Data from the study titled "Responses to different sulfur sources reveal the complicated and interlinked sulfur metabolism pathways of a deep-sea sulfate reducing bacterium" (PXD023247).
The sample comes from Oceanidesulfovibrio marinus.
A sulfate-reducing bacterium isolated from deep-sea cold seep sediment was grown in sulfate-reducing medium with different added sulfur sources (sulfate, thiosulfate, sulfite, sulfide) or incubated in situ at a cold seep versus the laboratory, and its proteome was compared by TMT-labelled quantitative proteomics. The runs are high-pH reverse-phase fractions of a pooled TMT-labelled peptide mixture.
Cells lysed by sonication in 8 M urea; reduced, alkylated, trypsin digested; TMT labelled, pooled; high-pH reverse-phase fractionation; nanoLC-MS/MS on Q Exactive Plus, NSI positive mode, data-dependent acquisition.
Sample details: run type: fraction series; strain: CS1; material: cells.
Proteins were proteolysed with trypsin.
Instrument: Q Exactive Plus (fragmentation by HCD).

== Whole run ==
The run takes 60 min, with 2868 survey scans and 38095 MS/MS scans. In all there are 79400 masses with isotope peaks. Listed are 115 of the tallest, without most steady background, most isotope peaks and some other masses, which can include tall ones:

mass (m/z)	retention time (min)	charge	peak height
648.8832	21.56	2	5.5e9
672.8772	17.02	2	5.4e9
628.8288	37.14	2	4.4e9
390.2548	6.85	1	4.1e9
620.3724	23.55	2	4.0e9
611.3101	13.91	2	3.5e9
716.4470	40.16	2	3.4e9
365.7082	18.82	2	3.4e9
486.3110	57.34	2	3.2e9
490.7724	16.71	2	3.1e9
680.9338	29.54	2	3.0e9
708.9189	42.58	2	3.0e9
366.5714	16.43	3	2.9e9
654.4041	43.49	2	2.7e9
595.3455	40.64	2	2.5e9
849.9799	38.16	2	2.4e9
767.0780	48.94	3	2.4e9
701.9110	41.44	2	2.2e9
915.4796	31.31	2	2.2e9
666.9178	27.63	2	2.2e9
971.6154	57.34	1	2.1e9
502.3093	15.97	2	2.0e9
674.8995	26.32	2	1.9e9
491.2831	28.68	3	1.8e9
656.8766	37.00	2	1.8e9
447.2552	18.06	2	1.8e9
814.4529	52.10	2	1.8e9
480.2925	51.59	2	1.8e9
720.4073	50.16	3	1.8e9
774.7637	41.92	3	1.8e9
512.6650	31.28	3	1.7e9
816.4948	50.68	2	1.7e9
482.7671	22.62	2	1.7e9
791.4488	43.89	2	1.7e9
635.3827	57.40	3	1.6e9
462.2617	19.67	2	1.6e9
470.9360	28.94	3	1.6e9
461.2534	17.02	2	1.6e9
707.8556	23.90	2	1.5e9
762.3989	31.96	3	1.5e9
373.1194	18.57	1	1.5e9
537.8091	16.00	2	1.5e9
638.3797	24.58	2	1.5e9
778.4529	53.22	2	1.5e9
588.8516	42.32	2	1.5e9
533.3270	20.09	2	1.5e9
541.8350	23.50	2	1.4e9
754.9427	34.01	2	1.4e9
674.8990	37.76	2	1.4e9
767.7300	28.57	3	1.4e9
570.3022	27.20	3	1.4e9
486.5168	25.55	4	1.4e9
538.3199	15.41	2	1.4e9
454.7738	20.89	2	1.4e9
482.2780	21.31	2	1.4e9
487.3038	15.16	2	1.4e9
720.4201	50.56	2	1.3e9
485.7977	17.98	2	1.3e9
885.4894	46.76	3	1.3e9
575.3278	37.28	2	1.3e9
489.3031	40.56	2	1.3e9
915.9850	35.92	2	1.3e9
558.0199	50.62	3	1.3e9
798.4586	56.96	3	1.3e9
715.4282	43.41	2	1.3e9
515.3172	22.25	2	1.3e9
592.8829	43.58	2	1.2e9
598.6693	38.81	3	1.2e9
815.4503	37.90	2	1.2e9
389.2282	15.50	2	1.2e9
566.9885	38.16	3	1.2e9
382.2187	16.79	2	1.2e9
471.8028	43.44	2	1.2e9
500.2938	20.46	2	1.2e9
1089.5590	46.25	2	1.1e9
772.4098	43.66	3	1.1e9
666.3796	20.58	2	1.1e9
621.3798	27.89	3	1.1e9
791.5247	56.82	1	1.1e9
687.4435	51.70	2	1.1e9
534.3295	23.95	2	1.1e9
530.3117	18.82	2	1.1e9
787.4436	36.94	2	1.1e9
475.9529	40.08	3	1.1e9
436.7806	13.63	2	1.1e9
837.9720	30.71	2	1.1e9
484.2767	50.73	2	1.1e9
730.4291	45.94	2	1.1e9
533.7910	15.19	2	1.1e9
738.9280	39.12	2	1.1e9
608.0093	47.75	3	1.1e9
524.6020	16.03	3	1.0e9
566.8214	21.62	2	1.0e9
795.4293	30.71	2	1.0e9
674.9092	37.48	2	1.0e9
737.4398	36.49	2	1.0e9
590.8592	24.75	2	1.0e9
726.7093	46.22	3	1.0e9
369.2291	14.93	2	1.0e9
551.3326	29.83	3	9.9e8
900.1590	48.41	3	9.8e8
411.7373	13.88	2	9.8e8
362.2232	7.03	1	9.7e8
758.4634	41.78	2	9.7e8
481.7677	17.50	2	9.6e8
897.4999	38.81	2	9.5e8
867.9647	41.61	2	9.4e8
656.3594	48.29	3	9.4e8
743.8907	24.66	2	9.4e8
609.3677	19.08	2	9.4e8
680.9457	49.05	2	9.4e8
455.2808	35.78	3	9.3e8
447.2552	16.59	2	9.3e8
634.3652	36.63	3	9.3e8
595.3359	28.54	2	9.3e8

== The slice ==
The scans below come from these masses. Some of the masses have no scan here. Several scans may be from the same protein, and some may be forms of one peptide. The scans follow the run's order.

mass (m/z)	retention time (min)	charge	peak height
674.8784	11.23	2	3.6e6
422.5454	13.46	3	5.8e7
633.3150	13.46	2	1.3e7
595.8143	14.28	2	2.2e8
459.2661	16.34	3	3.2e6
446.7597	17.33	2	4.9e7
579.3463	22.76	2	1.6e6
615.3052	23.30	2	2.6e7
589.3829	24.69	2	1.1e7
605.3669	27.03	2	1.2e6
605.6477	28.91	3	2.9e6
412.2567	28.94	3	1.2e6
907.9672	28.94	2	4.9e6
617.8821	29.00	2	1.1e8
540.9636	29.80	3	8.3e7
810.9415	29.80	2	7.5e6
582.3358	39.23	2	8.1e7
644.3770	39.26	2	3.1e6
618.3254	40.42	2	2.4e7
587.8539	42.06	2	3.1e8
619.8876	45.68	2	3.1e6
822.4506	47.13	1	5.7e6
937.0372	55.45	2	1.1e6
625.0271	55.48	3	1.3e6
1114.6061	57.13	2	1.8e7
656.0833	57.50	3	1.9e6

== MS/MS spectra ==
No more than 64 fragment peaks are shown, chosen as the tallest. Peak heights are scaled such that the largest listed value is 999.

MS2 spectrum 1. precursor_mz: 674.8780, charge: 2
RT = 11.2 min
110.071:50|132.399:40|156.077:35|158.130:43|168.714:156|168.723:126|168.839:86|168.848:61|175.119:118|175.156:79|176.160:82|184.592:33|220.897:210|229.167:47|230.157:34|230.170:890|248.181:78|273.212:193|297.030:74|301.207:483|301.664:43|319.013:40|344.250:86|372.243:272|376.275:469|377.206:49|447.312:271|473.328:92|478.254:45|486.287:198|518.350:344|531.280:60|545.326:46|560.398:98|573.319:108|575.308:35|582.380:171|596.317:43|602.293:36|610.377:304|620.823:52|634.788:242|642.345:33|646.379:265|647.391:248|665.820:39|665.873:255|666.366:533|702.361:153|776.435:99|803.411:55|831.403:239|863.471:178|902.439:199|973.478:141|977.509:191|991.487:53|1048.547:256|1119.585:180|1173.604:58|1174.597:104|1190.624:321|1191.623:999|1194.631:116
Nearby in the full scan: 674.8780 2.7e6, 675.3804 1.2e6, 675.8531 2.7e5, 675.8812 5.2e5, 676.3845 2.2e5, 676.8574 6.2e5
Labelled peaks:
376.275  y1+
447.312  y2+
518.350  y3+
647.391  y4+
776.435  y5+
863.471  y6+
977.509  y7+
1048.547  y8+
301.207  b1+
372.243  b2+
486.287  b3+
573.319  b4+
702.361  b5+
831.403  b6+
902.439  b7+
973.478  b8+
273.212  a1+
344.250  a2+
545.326  a4+
803.411  a6+
665.873  p-H2O++
666.366  p-NH3++
230.170  cleaved tag
Shortlist: {"(tmt)-AANSEEAAK(tmt)": "near certain"}

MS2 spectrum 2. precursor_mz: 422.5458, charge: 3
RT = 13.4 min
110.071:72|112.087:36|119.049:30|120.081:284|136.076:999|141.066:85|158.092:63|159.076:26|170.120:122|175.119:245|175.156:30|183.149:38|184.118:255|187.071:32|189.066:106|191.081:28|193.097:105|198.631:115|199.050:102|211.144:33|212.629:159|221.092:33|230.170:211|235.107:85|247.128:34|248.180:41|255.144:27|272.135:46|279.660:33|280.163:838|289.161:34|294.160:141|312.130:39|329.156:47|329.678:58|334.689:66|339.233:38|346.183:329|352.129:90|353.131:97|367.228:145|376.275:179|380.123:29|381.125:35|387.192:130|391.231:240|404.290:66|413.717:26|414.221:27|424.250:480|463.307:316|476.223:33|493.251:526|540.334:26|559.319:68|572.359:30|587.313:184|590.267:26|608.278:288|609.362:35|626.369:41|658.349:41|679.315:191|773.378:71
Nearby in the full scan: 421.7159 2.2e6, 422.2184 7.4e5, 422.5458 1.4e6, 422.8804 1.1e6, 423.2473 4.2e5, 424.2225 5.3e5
Labelled peaks:
175.119  y1+
289.161  y2+
346.183  y3+
493.251  y4+
247.128  y4++
608.278  y5+
679.315  y6+
367.228  b1+
184.118  b1++
424.250  b2+
212.629  b2++
587.313  b3+
294.160  b3++
658.349  b4+
329.678  b4++
773.378  b5+
387.192  b5++
158.092  y1-NH3+
272.135  y2-NH3+
329.156  y3-NH3+
476.223  y4-NH3+
590.267  y5-H2O+
339.233  a1+
559.319  a3+
159.076  internal AD-CO
187.071  internal AD
193.097  internal GY-CO
221.092  internal GY
235.107  internal YA
110.071  H immonium
112.087  R-NH3 immonium
120.081  F immonium
136.076  Y immonium
230.170  cleaved tag
Shortlist: {"(tmt)-HGYADFGNR": "near certain"}

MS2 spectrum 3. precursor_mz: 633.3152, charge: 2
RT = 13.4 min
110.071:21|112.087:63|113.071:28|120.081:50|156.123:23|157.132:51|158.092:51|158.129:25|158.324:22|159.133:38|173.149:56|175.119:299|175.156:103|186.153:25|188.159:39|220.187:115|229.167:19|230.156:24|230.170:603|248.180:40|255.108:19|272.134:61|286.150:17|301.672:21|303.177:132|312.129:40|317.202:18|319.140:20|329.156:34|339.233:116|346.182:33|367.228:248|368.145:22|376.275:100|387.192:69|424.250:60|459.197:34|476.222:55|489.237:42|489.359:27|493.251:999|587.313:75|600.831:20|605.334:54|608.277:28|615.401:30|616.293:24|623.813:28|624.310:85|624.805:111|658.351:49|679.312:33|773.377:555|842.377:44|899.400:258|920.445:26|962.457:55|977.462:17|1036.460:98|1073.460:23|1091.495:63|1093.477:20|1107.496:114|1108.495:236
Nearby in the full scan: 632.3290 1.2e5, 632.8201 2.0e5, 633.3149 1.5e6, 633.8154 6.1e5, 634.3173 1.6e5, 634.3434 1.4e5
Same neutral mass as scan 2, at another charge and at about the same time. Shared peaks include that scan's b4+, b5+, b5++, y1+, y3+, y4+, y5+ and y6+.
Labelled peaks:
175.119  y1+
346.182  y3+
493.251  y4+
608.277  y5+
679.312  y6+
842.377  y7+
899.400  y8+
367.228  b1+
424.250  b2+
587.313  b3+
658.351  b4+
773.377  b5+
387.192  b5++
920.445  b6+
977.462  b7+
489.237  b7++
158.092  y1-NH3+
272.134  y2-NH3+
329.156  y3-NH3+
476.222  y4-NH3+
339.233  a1+
624.310  p-H2O++
624.805  p-NH3++
319.140  internal FGN
110.071  H immonium
112.087  R-NH3 immonium
120.081  F immonium
230.170  cleaved tag
Shortlist: {"(tmt)-HGYADFGNR": "near certain"}

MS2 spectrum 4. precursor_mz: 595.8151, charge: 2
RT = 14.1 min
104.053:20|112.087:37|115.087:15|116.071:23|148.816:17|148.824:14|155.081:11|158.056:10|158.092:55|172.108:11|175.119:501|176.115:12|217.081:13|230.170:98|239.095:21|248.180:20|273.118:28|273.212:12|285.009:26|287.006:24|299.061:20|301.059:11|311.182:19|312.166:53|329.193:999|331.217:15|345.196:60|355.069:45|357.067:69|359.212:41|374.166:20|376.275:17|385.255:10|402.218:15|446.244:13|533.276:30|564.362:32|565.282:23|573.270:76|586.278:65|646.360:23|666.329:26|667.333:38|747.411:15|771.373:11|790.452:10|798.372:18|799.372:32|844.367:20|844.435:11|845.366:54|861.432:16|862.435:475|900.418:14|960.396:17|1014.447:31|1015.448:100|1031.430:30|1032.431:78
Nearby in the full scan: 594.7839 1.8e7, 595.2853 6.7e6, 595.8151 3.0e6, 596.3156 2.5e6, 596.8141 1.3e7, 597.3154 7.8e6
Labelled peaks:
175.119  y1+
329.193  y3+
359.212  b1+
446.244  b2+
533.276  b3+
646.360  b4+
747.411  b5+
862.435  b6+
158.092  y1-NH3+
311.182  y3-H2O+
312.166  y3-NH3+
331.217  a1+
155.081  internal PG
217.081  internal TD
112.087  R-NH3 immonium
230.170  cleaved tag
Shortlist: {"(tmt)-ESSLTDPGR": "likely"}

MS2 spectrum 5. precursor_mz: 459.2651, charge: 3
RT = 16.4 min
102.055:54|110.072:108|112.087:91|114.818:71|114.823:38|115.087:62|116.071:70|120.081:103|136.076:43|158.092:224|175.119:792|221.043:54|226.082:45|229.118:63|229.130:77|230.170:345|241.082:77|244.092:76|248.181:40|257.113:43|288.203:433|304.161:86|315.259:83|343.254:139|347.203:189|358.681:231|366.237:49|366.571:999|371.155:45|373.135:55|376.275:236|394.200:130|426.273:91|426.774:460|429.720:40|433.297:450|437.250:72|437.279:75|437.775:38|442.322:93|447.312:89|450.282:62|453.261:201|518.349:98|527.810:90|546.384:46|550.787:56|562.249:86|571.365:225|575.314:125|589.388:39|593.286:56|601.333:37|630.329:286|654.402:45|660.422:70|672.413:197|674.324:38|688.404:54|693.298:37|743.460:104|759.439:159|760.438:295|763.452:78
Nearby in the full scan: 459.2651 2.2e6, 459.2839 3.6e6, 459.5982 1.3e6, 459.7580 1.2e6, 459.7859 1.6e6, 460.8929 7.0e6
Labelled peaks:
376.275  y1+
447.312  y2+
518.349  y3+
589.388  y4+
660.422  y5+
601.333  b3+
358.681  b4++
394.200  b5++
429.720  b6++
453.261  p-H2O+++
110.072  H immonium
120.081  F immonium
230.170  cleaved tag
Shortlist: {"(tmt)-SHFDAAAAK(tmt)": "likely"}

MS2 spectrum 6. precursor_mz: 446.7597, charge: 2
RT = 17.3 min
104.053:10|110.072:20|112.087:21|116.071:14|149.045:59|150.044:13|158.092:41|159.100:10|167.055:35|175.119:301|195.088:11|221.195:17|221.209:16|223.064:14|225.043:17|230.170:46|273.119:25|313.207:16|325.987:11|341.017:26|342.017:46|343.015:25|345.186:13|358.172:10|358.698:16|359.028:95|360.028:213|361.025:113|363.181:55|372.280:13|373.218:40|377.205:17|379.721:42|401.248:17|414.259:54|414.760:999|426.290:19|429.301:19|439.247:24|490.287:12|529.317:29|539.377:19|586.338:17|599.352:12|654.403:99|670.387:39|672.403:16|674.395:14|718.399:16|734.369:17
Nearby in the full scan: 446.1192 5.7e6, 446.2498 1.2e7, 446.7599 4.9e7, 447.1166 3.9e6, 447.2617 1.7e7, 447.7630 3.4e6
Labelled peaks: no ion series assigned
Shortlist: no peptide assigned

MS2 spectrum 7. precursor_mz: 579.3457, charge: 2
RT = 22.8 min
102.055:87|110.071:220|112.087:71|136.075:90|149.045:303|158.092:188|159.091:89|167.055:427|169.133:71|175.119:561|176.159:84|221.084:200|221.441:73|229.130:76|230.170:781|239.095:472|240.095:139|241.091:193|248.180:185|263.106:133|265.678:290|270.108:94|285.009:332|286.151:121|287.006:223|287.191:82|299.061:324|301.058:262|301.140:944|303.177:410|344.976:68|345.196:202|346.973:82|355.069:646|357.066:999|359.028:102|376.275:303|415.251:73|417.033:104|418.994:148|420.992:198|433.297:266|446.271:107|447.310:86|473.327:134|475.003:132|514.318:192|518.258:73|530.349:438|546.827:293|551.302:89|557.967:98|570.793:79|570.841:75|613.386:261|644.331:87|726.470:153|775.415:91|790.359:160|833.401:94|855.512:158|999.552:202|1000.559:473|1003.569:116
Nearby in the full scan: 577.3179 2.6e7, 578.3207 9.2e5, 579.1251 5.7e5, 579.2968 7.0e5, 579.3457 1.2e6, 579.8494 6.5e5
Labelled peaks:
175.119  y1+
303.177  y3+
287.191  b1+
415.251  b3+
514.318  b4+
613.386  b5+
726.470  b6+
855.512  b7+
158.092  y1-NH3+
229.130  y2-NH3+
286.151  y3-NH3+
102.055  E immonium
112.087  R-NH3 immonium
230.170  cleaved tag
Shortlist: {"(tmt)-GGAVVLEGAR": "near certain"}

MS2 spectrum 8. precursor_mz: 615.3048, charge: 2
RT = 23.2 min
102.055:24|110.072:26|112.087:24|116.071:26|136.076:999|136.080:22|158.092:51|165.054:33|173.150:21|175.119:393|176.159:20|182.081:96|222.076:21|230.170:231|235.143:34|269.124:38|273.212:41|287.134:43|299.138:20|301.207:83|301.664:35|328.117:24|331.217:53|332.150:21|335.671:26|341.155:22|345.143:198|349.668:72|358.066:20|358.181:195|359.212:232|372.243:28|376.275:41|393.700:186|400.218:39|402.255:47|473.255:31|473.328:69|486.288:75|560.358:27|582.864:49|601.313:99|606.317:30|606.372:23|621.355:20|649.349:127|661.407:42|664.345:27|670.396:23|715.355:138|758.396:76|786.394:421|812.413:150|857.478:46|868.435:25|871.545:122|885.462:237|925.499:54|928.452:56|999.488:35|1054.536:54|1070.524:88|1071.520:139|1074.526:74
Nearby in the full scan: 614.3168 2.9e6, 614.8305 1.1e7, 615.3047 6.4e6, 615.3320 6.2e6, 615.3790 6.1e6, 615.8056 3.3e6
Labelled peaks:
182.081  y1+
345.143  y2+
359.212  b1+
473.255  b2+
601.313  b3+
715.355  b4+
786.394  b5+
885.462  b6+
868.435  b6-NH3+
331.217  a1+
758.396  a5+
102.055  E immonium
136.076  Y immonium
230.170  cleaved tag
Shortlist: {"(tmt)-ENQNAVYY": "near certain"}

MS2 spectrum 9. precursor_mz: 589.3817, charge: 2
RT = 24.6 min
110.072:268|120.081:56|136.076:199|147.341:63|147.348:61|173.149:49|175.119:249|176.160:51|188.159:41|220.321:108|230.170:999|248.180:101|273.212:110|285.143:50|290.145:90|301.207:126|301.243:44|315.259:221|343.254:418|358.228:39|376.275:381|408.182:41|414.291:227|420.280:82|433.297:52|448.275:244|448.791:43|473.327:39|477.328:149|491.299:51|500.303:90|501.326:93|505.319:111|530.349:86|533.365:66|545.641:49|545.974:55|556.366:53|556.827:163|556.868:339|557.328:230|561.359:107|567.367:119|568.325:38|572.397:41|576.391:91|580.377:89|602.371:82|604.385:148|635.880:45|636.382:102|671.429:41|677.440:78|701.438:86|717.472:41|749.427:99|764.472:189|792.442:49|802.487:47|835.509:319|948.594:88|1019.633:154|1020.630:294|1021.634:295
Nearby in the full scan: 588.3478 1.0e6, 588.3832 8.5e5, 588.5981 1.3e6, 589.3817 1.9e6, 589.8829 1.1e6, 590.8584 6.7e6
Labelled peaks:
376.275  y1+
477.328  y2+
576.391  y3+
677.440  y4+
764.472  y5+
835.509  y6+
343.254  b1+
414.291  b2+
501.326  b3+
602.371  b4+
701.438  b5+
802.487  b6+
315.259  a1+
473.327  a3+
580.377  p-H2O++
230.170  cleaved tag
Shortlist: {"(tmt)-IASTVTK(tmt)": "near certain"}

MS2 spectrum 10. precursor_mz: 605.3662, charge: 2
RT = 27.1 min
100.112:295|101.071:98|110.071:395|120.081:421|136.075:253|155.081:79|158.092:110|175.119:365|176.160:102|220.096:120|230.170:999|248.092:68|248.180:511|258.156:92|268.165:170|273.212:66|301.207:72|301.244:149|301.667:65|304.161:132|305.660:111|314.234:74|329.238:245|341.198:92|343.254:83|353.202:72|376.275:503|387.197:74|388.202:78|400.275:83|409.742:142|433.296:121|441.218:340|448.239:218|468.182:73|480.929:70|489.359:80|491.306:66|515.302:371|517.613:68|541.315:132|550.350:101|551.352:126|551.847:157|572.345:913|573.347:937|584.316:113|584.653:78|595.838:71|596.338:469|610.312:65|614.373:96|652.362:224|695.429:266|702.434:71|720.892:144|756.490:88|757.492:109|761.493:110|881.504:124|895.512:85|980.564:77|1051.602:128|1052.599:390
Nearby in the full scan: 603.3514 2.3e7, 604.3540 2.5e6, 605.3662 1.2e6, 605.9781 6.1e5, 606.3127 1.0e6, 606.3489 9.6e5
Labelled peaks:
376.275  y1+
433.296  y2+
695.429  y4+
329.238  b1+
400.275  b2+
515.302  b3+
614.373  b4+
301.244  a1+
136.075  Y immonium
230.170  cleaved tag
Shortlist: {"(tmt)-VADVYGK(tmt)": "near certain"}

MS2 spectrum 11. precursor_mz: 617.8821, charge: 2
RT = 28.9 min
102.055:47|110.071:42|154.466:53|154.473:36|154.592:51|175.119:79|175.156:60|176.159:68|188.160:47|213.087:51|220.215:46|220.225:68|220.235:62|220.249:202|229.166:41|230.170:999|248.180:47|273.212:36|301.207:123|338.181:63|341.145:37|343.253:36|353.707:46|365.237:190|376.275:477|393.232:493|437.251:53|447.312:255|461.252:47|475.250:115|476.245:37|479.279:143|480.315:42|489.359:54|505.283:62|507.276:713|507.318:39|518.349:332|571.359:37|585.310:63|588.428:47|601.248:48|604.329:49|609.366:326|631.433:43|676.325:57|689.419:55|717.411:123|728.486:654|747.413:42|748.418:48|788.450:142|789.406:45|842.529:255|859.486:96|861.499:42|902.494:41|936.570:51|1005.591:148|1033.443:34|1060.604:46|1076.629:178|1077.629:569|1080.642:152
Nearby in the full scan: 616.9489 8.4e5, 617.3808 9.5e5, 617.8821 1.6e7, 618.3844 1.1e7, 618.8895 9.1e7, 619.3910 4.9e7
Labelled peaks:
376.275  y1+
447.312  y2+
518.349  y3+
631.433  y4+
728.486  y5+
842.529  y6+
393.232  b1+
507.276  b2+
604.329  b3+
717.411  b4+
788.450  b5+
859.486  b6+
365.237  a1+
479.279  a2+
689.419  a4+
609.366  p-NH3++
230.170  cleaved tag
Shortlist: {"(tmt)-YNPIAAK(tmt)": "near certain"}

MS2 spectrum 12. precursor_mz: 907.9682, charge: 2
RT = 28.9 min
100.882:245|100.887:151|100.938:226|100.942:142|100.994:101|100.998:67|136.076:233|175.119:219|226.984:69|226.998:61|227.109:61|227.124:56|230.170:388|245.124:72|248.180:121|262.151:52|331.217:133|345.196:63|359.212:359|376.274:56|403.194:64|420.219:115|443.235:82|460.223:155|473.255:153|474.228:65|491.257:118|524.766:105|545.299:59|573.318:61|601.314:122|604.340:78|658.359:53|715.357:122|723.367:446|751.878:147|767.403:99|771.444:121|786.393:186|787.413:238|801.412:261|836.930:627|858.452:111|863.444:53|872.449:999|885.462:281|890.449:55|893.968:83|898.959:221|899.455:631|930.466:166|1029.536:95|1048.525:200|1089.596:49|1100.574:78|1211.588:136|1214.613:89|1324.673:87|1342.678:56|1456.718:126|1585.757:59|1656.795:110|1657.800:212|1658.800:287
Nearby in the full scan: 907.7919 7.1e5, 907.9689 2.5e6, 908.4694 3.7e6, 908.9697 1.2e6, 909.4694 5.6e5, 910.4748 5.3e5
Relative to scan 8, the neutral mass is about 585.33 Da heavier. The peaks in common include that scan's b1+, b2+, b3+, b4+, b5+ and b6+. Moved by the same mass: scan 8's y1+ to 767.403 (y7+ here), y2+ to 930.466 (y8+ here).
Labelled peaks:
175.119  y1+
262.151  y2+
420.219  y4+
491.257  y5+
604.340  y6+
767.403  y7+
930.466  y8+
1029.536  y9+
1100.574  y10+
1214.613  y11+
1342.678  y12+
1456.718  y13+
359.212  b1+
473.255  b2+
601.314  b3+
715.357  b4+
786.393  b5+
885.462  b6+
1048.525  b7+
1211.588  b8+
1324.673  b9+
245.124  y2-NH3+
403.194  y4-NH3+
474.228  y5-NH3+
331.217  a1+
573.318  a3+
898.959  p-H2O++
899.455  p-NH3++
136.076  Y immonium
230.170  cleaved tag
Shortlist: {"(tmt)-ENQNAVYYIAGTSR": "near certain"}

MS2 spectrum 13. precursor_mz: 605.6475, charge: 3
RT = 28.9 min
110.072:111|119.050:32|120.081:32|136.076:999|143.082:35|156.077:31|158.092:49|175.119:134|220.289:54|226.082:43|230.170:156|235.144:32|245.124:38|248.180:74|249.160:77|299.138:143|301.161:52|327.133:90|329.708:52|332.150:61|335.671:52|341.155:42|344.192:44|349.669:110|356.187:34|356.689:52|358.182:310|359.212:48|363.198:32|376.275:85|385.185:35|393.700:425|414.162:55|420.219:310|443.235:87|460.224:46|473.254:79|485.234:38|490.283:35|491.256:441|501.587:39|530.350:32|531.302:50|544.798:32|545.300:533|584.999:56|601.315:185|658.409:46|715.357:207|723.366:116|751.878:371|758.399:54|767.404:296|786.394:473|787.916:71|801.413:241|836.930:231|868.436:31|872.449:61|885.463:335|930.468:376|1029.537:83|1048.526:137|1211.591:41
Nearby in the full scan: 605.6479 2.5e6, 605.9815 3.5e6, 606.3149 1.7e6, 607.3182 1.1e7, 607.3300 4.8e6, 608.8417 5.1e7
The same neutral mass as scan 12, at another charge and at about the same time. Recurring here: that scan's b7+, b8+, y1+, y4+, y5+, y7+, y8+ and y9+.
Labelled peaks:
175.119  y1+
363.198  y3+
420.219  y4+
491.256  y5+
767.404  y7+
930.468  y8+
1029.537  y9+
359.212  b1+
473.254  b2+
601.315  b3+
715.357  b4+
786.394  b5+
885.463  b6+
1048.526  b7+
1211.591  b8+
158.092  y1-NH3+
245.124  y2-NH3+
868.436  b6-NH3+
758.399  a5+
299.138  internal YY-CO
327.133  internal YY
136.076  Y immonium
230.170  cleaved tag
Shortlist: {"(tmt)-ENQNAVYYIAGTSR": "near certain"}

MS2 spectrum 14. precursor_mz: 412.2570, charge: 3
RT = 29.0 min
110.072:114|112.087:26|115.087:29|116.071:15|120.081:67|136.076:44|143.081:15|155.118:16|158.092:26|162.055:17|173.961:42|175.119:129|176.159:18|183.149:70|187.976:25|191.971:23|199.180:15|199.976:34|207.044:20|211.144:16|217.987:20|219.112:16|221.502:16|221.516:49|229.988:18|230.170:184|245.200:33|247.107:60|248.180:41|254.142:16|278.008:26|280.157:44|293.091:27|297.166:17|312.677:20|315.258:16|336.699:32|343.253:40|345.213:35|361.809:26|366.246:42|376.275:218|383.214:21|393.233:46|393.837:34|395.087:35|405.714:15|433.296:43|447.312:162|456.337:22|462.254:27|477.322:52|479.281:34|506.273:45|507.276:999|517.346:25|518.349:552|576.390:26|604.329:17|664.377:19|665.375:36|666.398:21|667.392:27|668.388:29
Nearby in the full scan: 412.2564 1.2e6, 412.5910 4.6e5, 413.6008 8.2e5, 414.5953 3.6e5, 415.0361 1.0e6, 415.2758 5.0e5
The same neutral mass as scan 11, at another charge and at about the same time. Shared peaks include that scan's b1+, b2+, b3+, y1+, y2+ and y3+.
Labelled peaks:
376.275  y1+
447.312  y2+
518.349  y3+
393.233  b1+
507.276  b2+
604.329  b3+
479.281  a2+
115.087  internal AA-CO
143.081  internal AA
183.149  internal PI-CO
211.144  internal PI
136.076  Y immonium
230.170  cleaved tag
Shortlist: {"(tmt)-YNPIAAK(tmt)": "near certain"}

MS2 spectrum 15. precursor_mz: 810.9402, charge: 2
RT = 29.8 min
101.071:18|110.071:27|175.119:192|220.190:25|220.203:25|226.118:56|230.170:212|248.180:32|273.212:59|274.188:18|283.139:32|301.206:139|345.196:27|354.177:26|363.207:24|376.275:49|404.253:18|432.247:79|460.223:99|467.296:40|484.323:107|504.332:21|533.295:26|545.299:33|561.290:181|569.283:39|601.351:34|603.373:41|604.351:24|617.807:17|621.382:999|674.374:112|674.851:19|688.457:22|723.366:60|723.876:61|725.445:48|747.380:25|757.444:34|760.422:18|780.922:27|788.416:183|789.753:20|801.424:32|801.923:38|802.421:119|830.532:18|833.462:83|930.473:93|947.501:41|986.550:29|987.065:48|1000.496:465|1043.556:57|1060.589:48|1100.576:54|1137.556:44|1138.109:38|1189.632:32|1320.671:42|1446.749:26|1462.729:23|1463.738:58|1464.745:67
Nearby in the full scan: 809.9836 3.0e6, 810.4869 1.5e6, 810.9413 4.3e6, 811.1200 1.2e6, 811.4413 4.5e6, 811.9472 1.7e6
Labelled peaks:
175.119  y1+
274.188  y2+
484.323  y4+
621.382  y5+
833.462  y7+
947.501  y8+
1060.589  y9+
1189.632  y10+
1320.671  y11+
301.206  b1+
432.247  b2+
561.290  b3+
674.374  b4+
788.416  b5+
1000.496  b7+
1137.556  b8+
569.283  b8++
617.807  b9++
1446.749  b11+
723.876  b11++
467.296  y4-NH3+
604.351  y5-NH3+
930.473  y8-NH3+
1043.556  y9-NH3+
273.212  a1+
404.253  a2+
533.295  a3+
760.422  a5+
802.421  p-NH3++
110.071  H immonium
230.170  cleaved tag
Shortlist: {"(tmt)-AMELNPDHPLVR": "near certain"}

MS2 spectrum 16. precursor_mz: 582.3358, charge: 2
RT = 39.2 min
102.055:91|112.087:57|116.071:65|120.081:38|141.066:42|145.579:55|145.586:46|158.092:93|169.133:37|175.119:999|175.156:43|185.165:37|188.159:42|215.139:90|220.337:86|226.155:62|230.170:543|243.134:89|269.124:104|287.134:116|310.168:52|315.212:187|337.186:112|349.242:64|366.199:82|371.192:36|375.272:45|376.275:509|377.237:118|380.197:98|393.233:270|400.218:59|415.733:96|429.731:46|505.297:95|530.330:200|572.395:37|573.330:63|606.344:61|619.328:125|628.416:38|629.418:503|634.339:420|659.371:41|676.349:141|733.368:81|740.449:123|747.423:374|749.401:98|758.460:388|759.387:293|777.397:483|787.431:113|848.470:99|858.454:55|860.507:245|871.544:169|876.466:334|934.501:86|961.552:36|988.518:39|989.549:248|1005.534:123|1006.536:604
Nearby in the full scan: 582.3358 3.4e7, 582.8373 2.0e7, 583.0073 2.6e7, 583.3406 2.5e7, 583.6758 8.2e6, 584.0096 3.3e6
Labelled peaks:
175.119  y1+
530.330  y4+
659.371  y5+
787.431  y6+
377.237  b1+
505.297  b2+
634.339  b3+
747.423  b4+
860.507  b5+
989.549  b6+
158.092  y1-NH3+
287.134  y2-NH3+
400.218  y3-NH3+
349.242  a1+
606.344  a3+
961.552  a6+
573.330  p-H2O++
371.192  internal QEL
102.055  E immonium
112.087  R-NH3 immonium
120.081  F immonium
230.170  cleaved tag
Shortlist: {"(tmt)-FQELLER": "near certain"}

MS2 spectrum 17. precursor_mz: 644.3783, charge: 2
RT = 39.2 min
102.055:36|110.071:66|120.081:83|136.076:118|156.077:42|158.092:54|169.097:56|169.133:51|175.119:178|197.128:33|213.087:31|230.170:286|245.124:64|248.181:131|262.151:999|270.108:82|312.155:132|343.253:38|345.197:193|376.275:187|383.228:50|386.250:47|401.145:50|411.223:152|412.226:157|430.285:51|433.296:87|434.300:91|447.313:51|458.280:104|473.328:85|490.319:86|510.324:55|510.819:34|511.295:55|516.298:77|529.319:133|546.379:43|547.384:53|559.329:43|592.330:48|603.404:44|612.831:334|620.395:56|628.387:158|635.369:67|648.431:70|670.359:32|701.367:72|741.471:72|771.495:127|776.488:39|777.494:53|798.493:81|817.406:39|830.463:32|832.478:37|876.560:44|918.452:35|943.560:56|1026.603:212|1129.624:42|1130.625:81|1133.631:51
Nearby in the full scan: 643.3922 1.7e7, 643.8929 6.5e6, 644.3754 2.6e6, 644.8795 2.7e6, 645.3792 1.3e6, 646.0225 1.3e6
Labelled peaks:
175.119  y1+
262.151  y2+
943.560  y9+
345.197  b1+
458.280  b2+
529.319  b3+
628.387  b4+
741.471  b5+
798.493  b6+
1026.603  b8+
158.092  y1-NH3+
245.124  y2-NH3+
430.285  a2+
635.369  p-H2O++
230.170  cleaved tag
Shortlist: {"(tmt)-DIAVLGIDSR": "near certain"}

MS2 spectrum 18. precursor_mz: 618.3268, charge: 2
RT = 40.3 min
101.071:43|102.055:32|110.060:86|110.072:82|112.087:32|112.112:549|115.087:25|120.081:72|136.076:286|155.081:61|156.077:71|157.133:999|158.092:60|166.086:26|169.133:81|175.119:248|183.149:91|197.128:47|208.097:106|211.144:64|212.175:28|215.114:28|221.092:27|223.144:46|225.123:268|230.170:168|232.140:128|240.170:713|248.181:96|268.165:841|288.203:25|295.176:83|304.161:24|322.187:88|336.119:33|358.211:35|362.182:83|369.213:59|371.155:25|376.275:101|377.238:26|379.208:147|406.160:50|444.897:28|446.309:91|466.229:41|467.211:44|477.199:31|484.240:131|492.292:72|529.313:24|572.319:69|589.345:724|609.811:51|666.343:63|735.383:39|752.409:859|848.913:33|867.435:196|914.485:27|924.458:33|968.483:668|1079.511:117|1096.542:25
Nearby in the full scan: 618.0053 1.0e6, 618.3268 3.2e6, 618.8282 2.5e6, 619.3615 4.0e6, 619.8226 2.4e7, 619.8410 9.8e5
Labelled peaks: no ion series assigned
Shortlist: no reliable match

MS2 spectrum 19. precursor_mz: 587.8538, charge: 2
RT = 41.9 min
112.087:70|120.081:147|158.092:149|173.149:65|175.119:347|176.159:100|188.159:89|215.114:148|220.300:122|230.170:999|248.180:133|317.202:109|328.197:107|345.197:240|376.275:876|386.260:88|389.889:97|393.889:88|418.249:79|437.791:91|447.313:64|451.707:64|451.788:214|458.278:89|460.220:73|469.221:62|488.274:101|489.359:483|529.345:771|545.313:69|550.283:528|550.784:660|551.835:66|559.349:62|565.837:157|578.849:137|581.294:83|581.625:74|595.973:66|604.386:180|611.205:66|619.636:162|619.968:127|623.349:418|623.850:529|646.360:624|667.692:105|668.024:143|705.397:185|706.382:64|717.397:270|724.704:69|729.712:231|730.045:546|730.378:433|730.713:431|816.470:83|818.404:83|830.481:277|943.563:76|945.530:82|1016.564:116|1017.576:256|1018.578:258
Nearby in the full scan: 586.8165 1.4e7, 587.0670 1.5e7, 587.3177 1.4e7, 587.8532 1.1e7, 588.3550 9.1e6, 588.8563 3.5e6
Labelled peaks:
175.119  y1+
529.345  y5+
317.202  b1+
418.249  b2+
646.360  b4+
717.397  b5+
830.481  b6+
943.563  b7+
158.092  y1-NH3+
215.114  y2-NH3+
328.197  y3-NH3+
578.849  p-H2O++
112.087  R-NH3 immonium
230.170  cleaved tag
Shortlist: {"(tmt)-STLDALLGR": "near certain"}

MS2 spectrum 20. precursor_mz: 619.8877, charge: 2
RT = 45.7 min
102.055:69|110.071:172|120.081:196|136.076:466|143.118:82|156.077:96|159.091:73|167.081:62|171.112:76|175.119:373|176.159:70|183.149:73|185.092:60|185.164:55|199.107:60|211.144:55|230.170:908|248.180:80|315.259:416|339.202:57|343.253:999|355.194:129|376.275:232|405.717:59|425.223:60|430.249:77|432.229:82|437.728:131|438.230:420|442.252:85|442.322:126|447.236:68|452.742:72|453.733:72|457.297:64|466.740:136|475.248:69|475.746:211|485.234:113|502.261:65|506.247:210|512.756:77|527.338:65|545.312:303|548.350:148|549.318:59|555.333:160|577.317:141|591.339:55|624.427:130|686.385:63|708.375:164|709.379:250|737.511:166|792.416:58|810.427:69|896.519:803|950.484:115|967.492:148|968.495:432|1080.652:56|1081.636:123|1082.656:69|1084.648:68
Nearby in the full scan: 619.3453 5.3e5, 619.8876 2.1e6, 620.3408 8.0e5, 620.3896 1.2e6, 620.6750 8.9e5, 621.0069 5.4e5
Labelled peaks:
175.119  y1+
502.261  y4+
686.385  y6+
896.519  y8+
343.253  b1+
624.427  b4+
737.511  b5+
485.234  y4-NH3+
315.259  a1+
102.055  E immonium
230.170  cleaved tag
Shortlist: {"(tmt)-LPLALPTER": "near certain"}

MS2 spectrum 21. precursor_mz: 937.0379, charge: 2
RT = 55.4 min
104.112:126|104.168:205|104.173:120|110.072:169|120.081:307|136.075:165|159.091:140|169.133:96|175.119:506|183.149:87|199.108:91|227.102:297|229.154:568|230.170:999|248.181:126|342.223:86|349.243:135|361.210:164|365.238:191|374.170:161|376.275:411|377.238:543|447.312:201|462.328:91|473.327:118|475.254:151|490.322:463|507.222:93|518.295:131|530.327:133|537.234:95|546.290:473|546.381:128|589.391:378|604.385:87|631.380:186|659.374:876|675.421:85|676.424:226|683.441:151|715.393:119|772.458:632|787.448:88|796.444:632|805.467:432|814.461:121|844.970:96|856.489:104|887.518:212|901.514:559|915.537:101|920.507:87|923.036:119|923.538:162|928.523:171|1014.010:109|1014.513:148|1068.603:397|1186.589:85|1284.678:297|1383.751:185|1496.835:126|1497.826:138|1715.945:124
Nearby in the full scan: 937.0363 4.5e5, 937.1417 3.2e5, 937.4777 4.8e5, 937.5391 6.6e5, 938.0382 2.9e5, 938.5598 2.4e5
Labelled peaks:
175.119  y1+
530.327  y4+
659.374  y5+
1068.603  y9+
1284.678  y11+
1383.751  y12+
1496.835  y13+
377.238  b1+
490.322  b2+
589.391  b3+
676.424  b4+
805.467  b5+
787.448  b5-H2O+
349.243  a1+
462.328  a2+
928.523  p-NH3++
120.081  F immonium
230.170  cleaved tag
1497.826  y13+ isotope
Shortlist: {"(tmt)-FLVSEPLAQELIER": "near certain"}

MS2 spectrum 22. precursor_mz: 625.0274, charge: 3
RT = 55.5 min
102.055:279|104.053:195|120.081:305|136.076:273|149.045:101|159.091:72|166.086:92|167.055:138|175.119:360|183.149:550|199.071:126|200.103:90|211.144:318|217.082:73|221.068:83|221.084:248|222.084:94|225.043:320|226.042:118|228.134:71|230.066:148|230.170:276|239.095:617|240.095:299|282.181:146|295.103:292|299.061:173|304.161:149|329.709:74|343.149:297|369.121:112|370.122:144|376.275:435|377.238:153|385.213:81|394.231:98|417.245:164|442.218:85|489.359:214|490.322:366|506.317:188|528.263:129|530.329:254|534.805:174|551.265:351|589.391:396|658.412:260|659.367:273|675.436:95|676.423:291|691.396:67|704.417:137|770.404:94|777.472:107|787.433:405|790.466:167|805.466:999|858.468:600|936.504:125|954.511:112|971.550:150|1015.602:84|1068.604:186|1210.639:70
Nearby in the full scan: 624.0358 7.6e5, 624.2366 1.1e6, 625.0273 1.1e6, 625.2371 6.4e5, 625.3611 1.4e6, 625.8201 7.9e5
Same neutral mass as scan 21, in a different charge state and at about the same time. Recurring here: scan 21's b2+, b3+, b4+, b5+, y1+, y4+, y5+ and y9+.
Labelled peaks:
175.119  y1+
304.161  y2+
417.245  y3+
530.329  y4+
659.367  y5+
787.433  y6+
858.468  y7+
971.550  y8+
1068.604  y9+
534.805  y9++
377.238  b1+
490.322  b2+
589.391  b3+
676.423  b4+
805.466  b5+
1015.602  b7+
770.404  y6-NH3+
385.213  y6-H2O++
658.412  b4-H2O+
777.472  a5+
183.149  internal PL-CO
199.071  internal SE-H2O
200.103  internal AQ
211.144  internal PL
217.082  internal SE
282.181  internal PLA
102.055  E immonium
120.081  F immonium
230.170  cleaved tag
Shortlist: {"(tmt)-FLVSEPLAQELIER": "near certain"}

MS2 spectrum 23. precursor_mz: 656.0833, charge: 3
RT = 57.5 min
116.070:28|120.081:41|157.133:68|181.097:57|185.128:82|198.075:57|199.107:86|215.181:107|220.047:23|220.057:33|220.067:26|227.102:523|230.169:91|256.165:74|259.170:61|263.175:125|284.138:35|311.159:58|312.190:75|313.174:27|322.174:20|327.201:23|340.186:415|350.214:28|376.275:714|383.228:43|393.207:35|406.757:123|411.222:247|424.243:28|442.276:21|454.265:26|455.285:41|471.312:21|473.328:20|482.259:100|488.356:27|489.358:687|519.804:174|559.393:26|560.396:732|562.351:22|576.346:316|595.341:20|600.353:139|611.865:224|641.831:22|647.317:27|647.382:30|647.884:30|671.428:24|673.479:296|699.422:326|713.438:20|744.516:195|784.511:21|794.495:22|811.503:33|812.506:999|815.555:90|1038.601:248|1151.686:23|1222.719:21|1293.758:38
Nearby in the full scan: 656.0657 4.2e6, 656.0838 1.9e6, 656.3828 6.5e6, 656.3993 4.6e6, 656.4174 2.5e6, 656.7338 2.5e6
Labelled peaks:
376.275  y1+
489.358  y2+
560.396  y3+
673.479  y4+
744.516  y5+
815.555  y6+
471.312  b3+
600.353  b4+
699.422  b5+
812.506  b6+
1038.601  b8+
1151.686  b9+
1222.719  b10+
1293.758  b11+
794.495  b6-H2O+
671.428  a5+
784.511  a6+
157.133  internal LA-CO
185.128  internal LA
199.107  internal PE-CO
227.102  internal PE
256.165  internal LAA
322.174  internal LPE-H2O
327.201  internal AAIA
340.186  internal LPE
411.222  internal PELA
482.259  internal PELAA
595.341  internal PELAAI
230.169  cleaved tag
Shortlist: {"(tmt)-GLAEVLPELAAIALK(tmt)": "near certain"}

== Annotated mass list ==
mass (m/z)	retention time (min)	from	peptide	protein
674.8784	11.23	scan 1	(tmt)-AANSEEAAK(tmt)	Dienelactone hydrolase family protein (A0ABX6NKI5)
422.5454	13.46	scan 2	(tmt)-HGYADFGNR	htpG
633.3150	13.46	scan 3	(tmt)-HGYADFGNR	htpG
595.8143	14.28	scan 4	(tmt)-ESSLTDPGR (uncertain)	Dienelactone hydrolase family protein (A0ABX6NKI5), if the peptide is right
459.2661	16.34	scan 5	(tmt)-SHFDAAAAK(tmt) (uncertain)	Uncharacterized protein (A0A6P1ZC97), if the peptide is right
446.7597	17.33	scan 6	not assigned	-
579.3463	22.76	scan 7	(tmt)-GGAVVLEGAR	Dienelactone hydrolase family protein (A0ABX6NKI5)
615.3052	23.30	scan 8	(tmt)-ENQNAVYY	htpG
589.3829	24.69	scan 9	(tmt)-IASTVTK(tmt)	htpG
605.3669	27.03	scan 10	(tmt)-VADVYGK(tmt)	Dienelactone hydrolase family protein (A0ABX6NKI5)
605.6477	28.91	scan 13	(tmt)-ENQNAVYYIAGTSR	htpG
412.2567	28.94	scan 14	(tmt)-YNPIAAK(tmt)	Dienelactone hydrolase family protein (A0ABX6NKI5)
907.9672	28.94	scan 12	(tmt)-ENQNAVYYIAGTSR	htpG
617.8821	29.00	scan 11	(tmt)-YNPIAAK(tmt)	Dienelactone hydrolase family protein (A0ABX6NKI5)
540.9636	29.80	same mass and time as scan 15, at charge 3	(tmt)-AMELNPDHPLVR	htpG
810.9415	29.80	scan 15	(tmt)-AMELNPDHPLVR	htpG
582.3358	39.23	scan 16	(tmt)-FQELLER	Dienelactone hydrolase family protein (A0ABX6NKI5)
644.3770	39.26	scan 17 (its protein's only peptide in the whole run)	(tmt)-DIAVLGIDSR	MFS transporter (A0ABX6NJR1) (rests on one peptide)
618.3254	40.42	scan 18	not assigned	-
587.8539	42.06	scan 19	(tmt)-STLDALLGR	htpG
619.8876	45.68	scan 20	(tmt)-LPLALPTER	Uncharacterized protein (A0A6P1ZC97)
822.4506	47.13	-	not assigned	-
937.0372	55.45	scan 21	(tmt)-FLVSEPLAQELIER	Uncharacterized protein (A0A6P1ZC97)
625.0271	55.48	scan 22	(tmt)-FLVSEPLAQELIER	Uncharacterized protein (A0A6P1ZC97)
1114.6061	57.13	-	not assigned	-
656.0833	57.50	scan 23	(tmt)-GLAEVLPELAAIALK(tmt)	Uncharacterized protein (A0A6P1ZC97)

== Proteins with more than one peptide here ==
- Scans 1, 7, 10, 11, 14 and 16: 5 peptides of Dienelactone hydrolase family protein (E8L03_00485, A0ABX6NKI5). These scans cover residues 83-89, 93-101, 143-152, 236-242 and 252-258 of its 263 residues. Scan 4 may belong here too.
- Scans 2, 3, 8, 9, 12, 13, 15 and 19: 6 peptides of Chaperone protein HtpG (htpG, A0ABX6NKX9). These scans cover residues 349-355, 385-393, 425-438, 514-522 and 575-586 of its 646 residues.
- Scans 20, 21, 22 and 23: 3 peptides of Uncharacterized protein (DQK91_20490, A0A6P1ZC97). These scans cover residues 202-216, 359-367 and 399-412 of its 436 residues. Scan 5 may belong here too.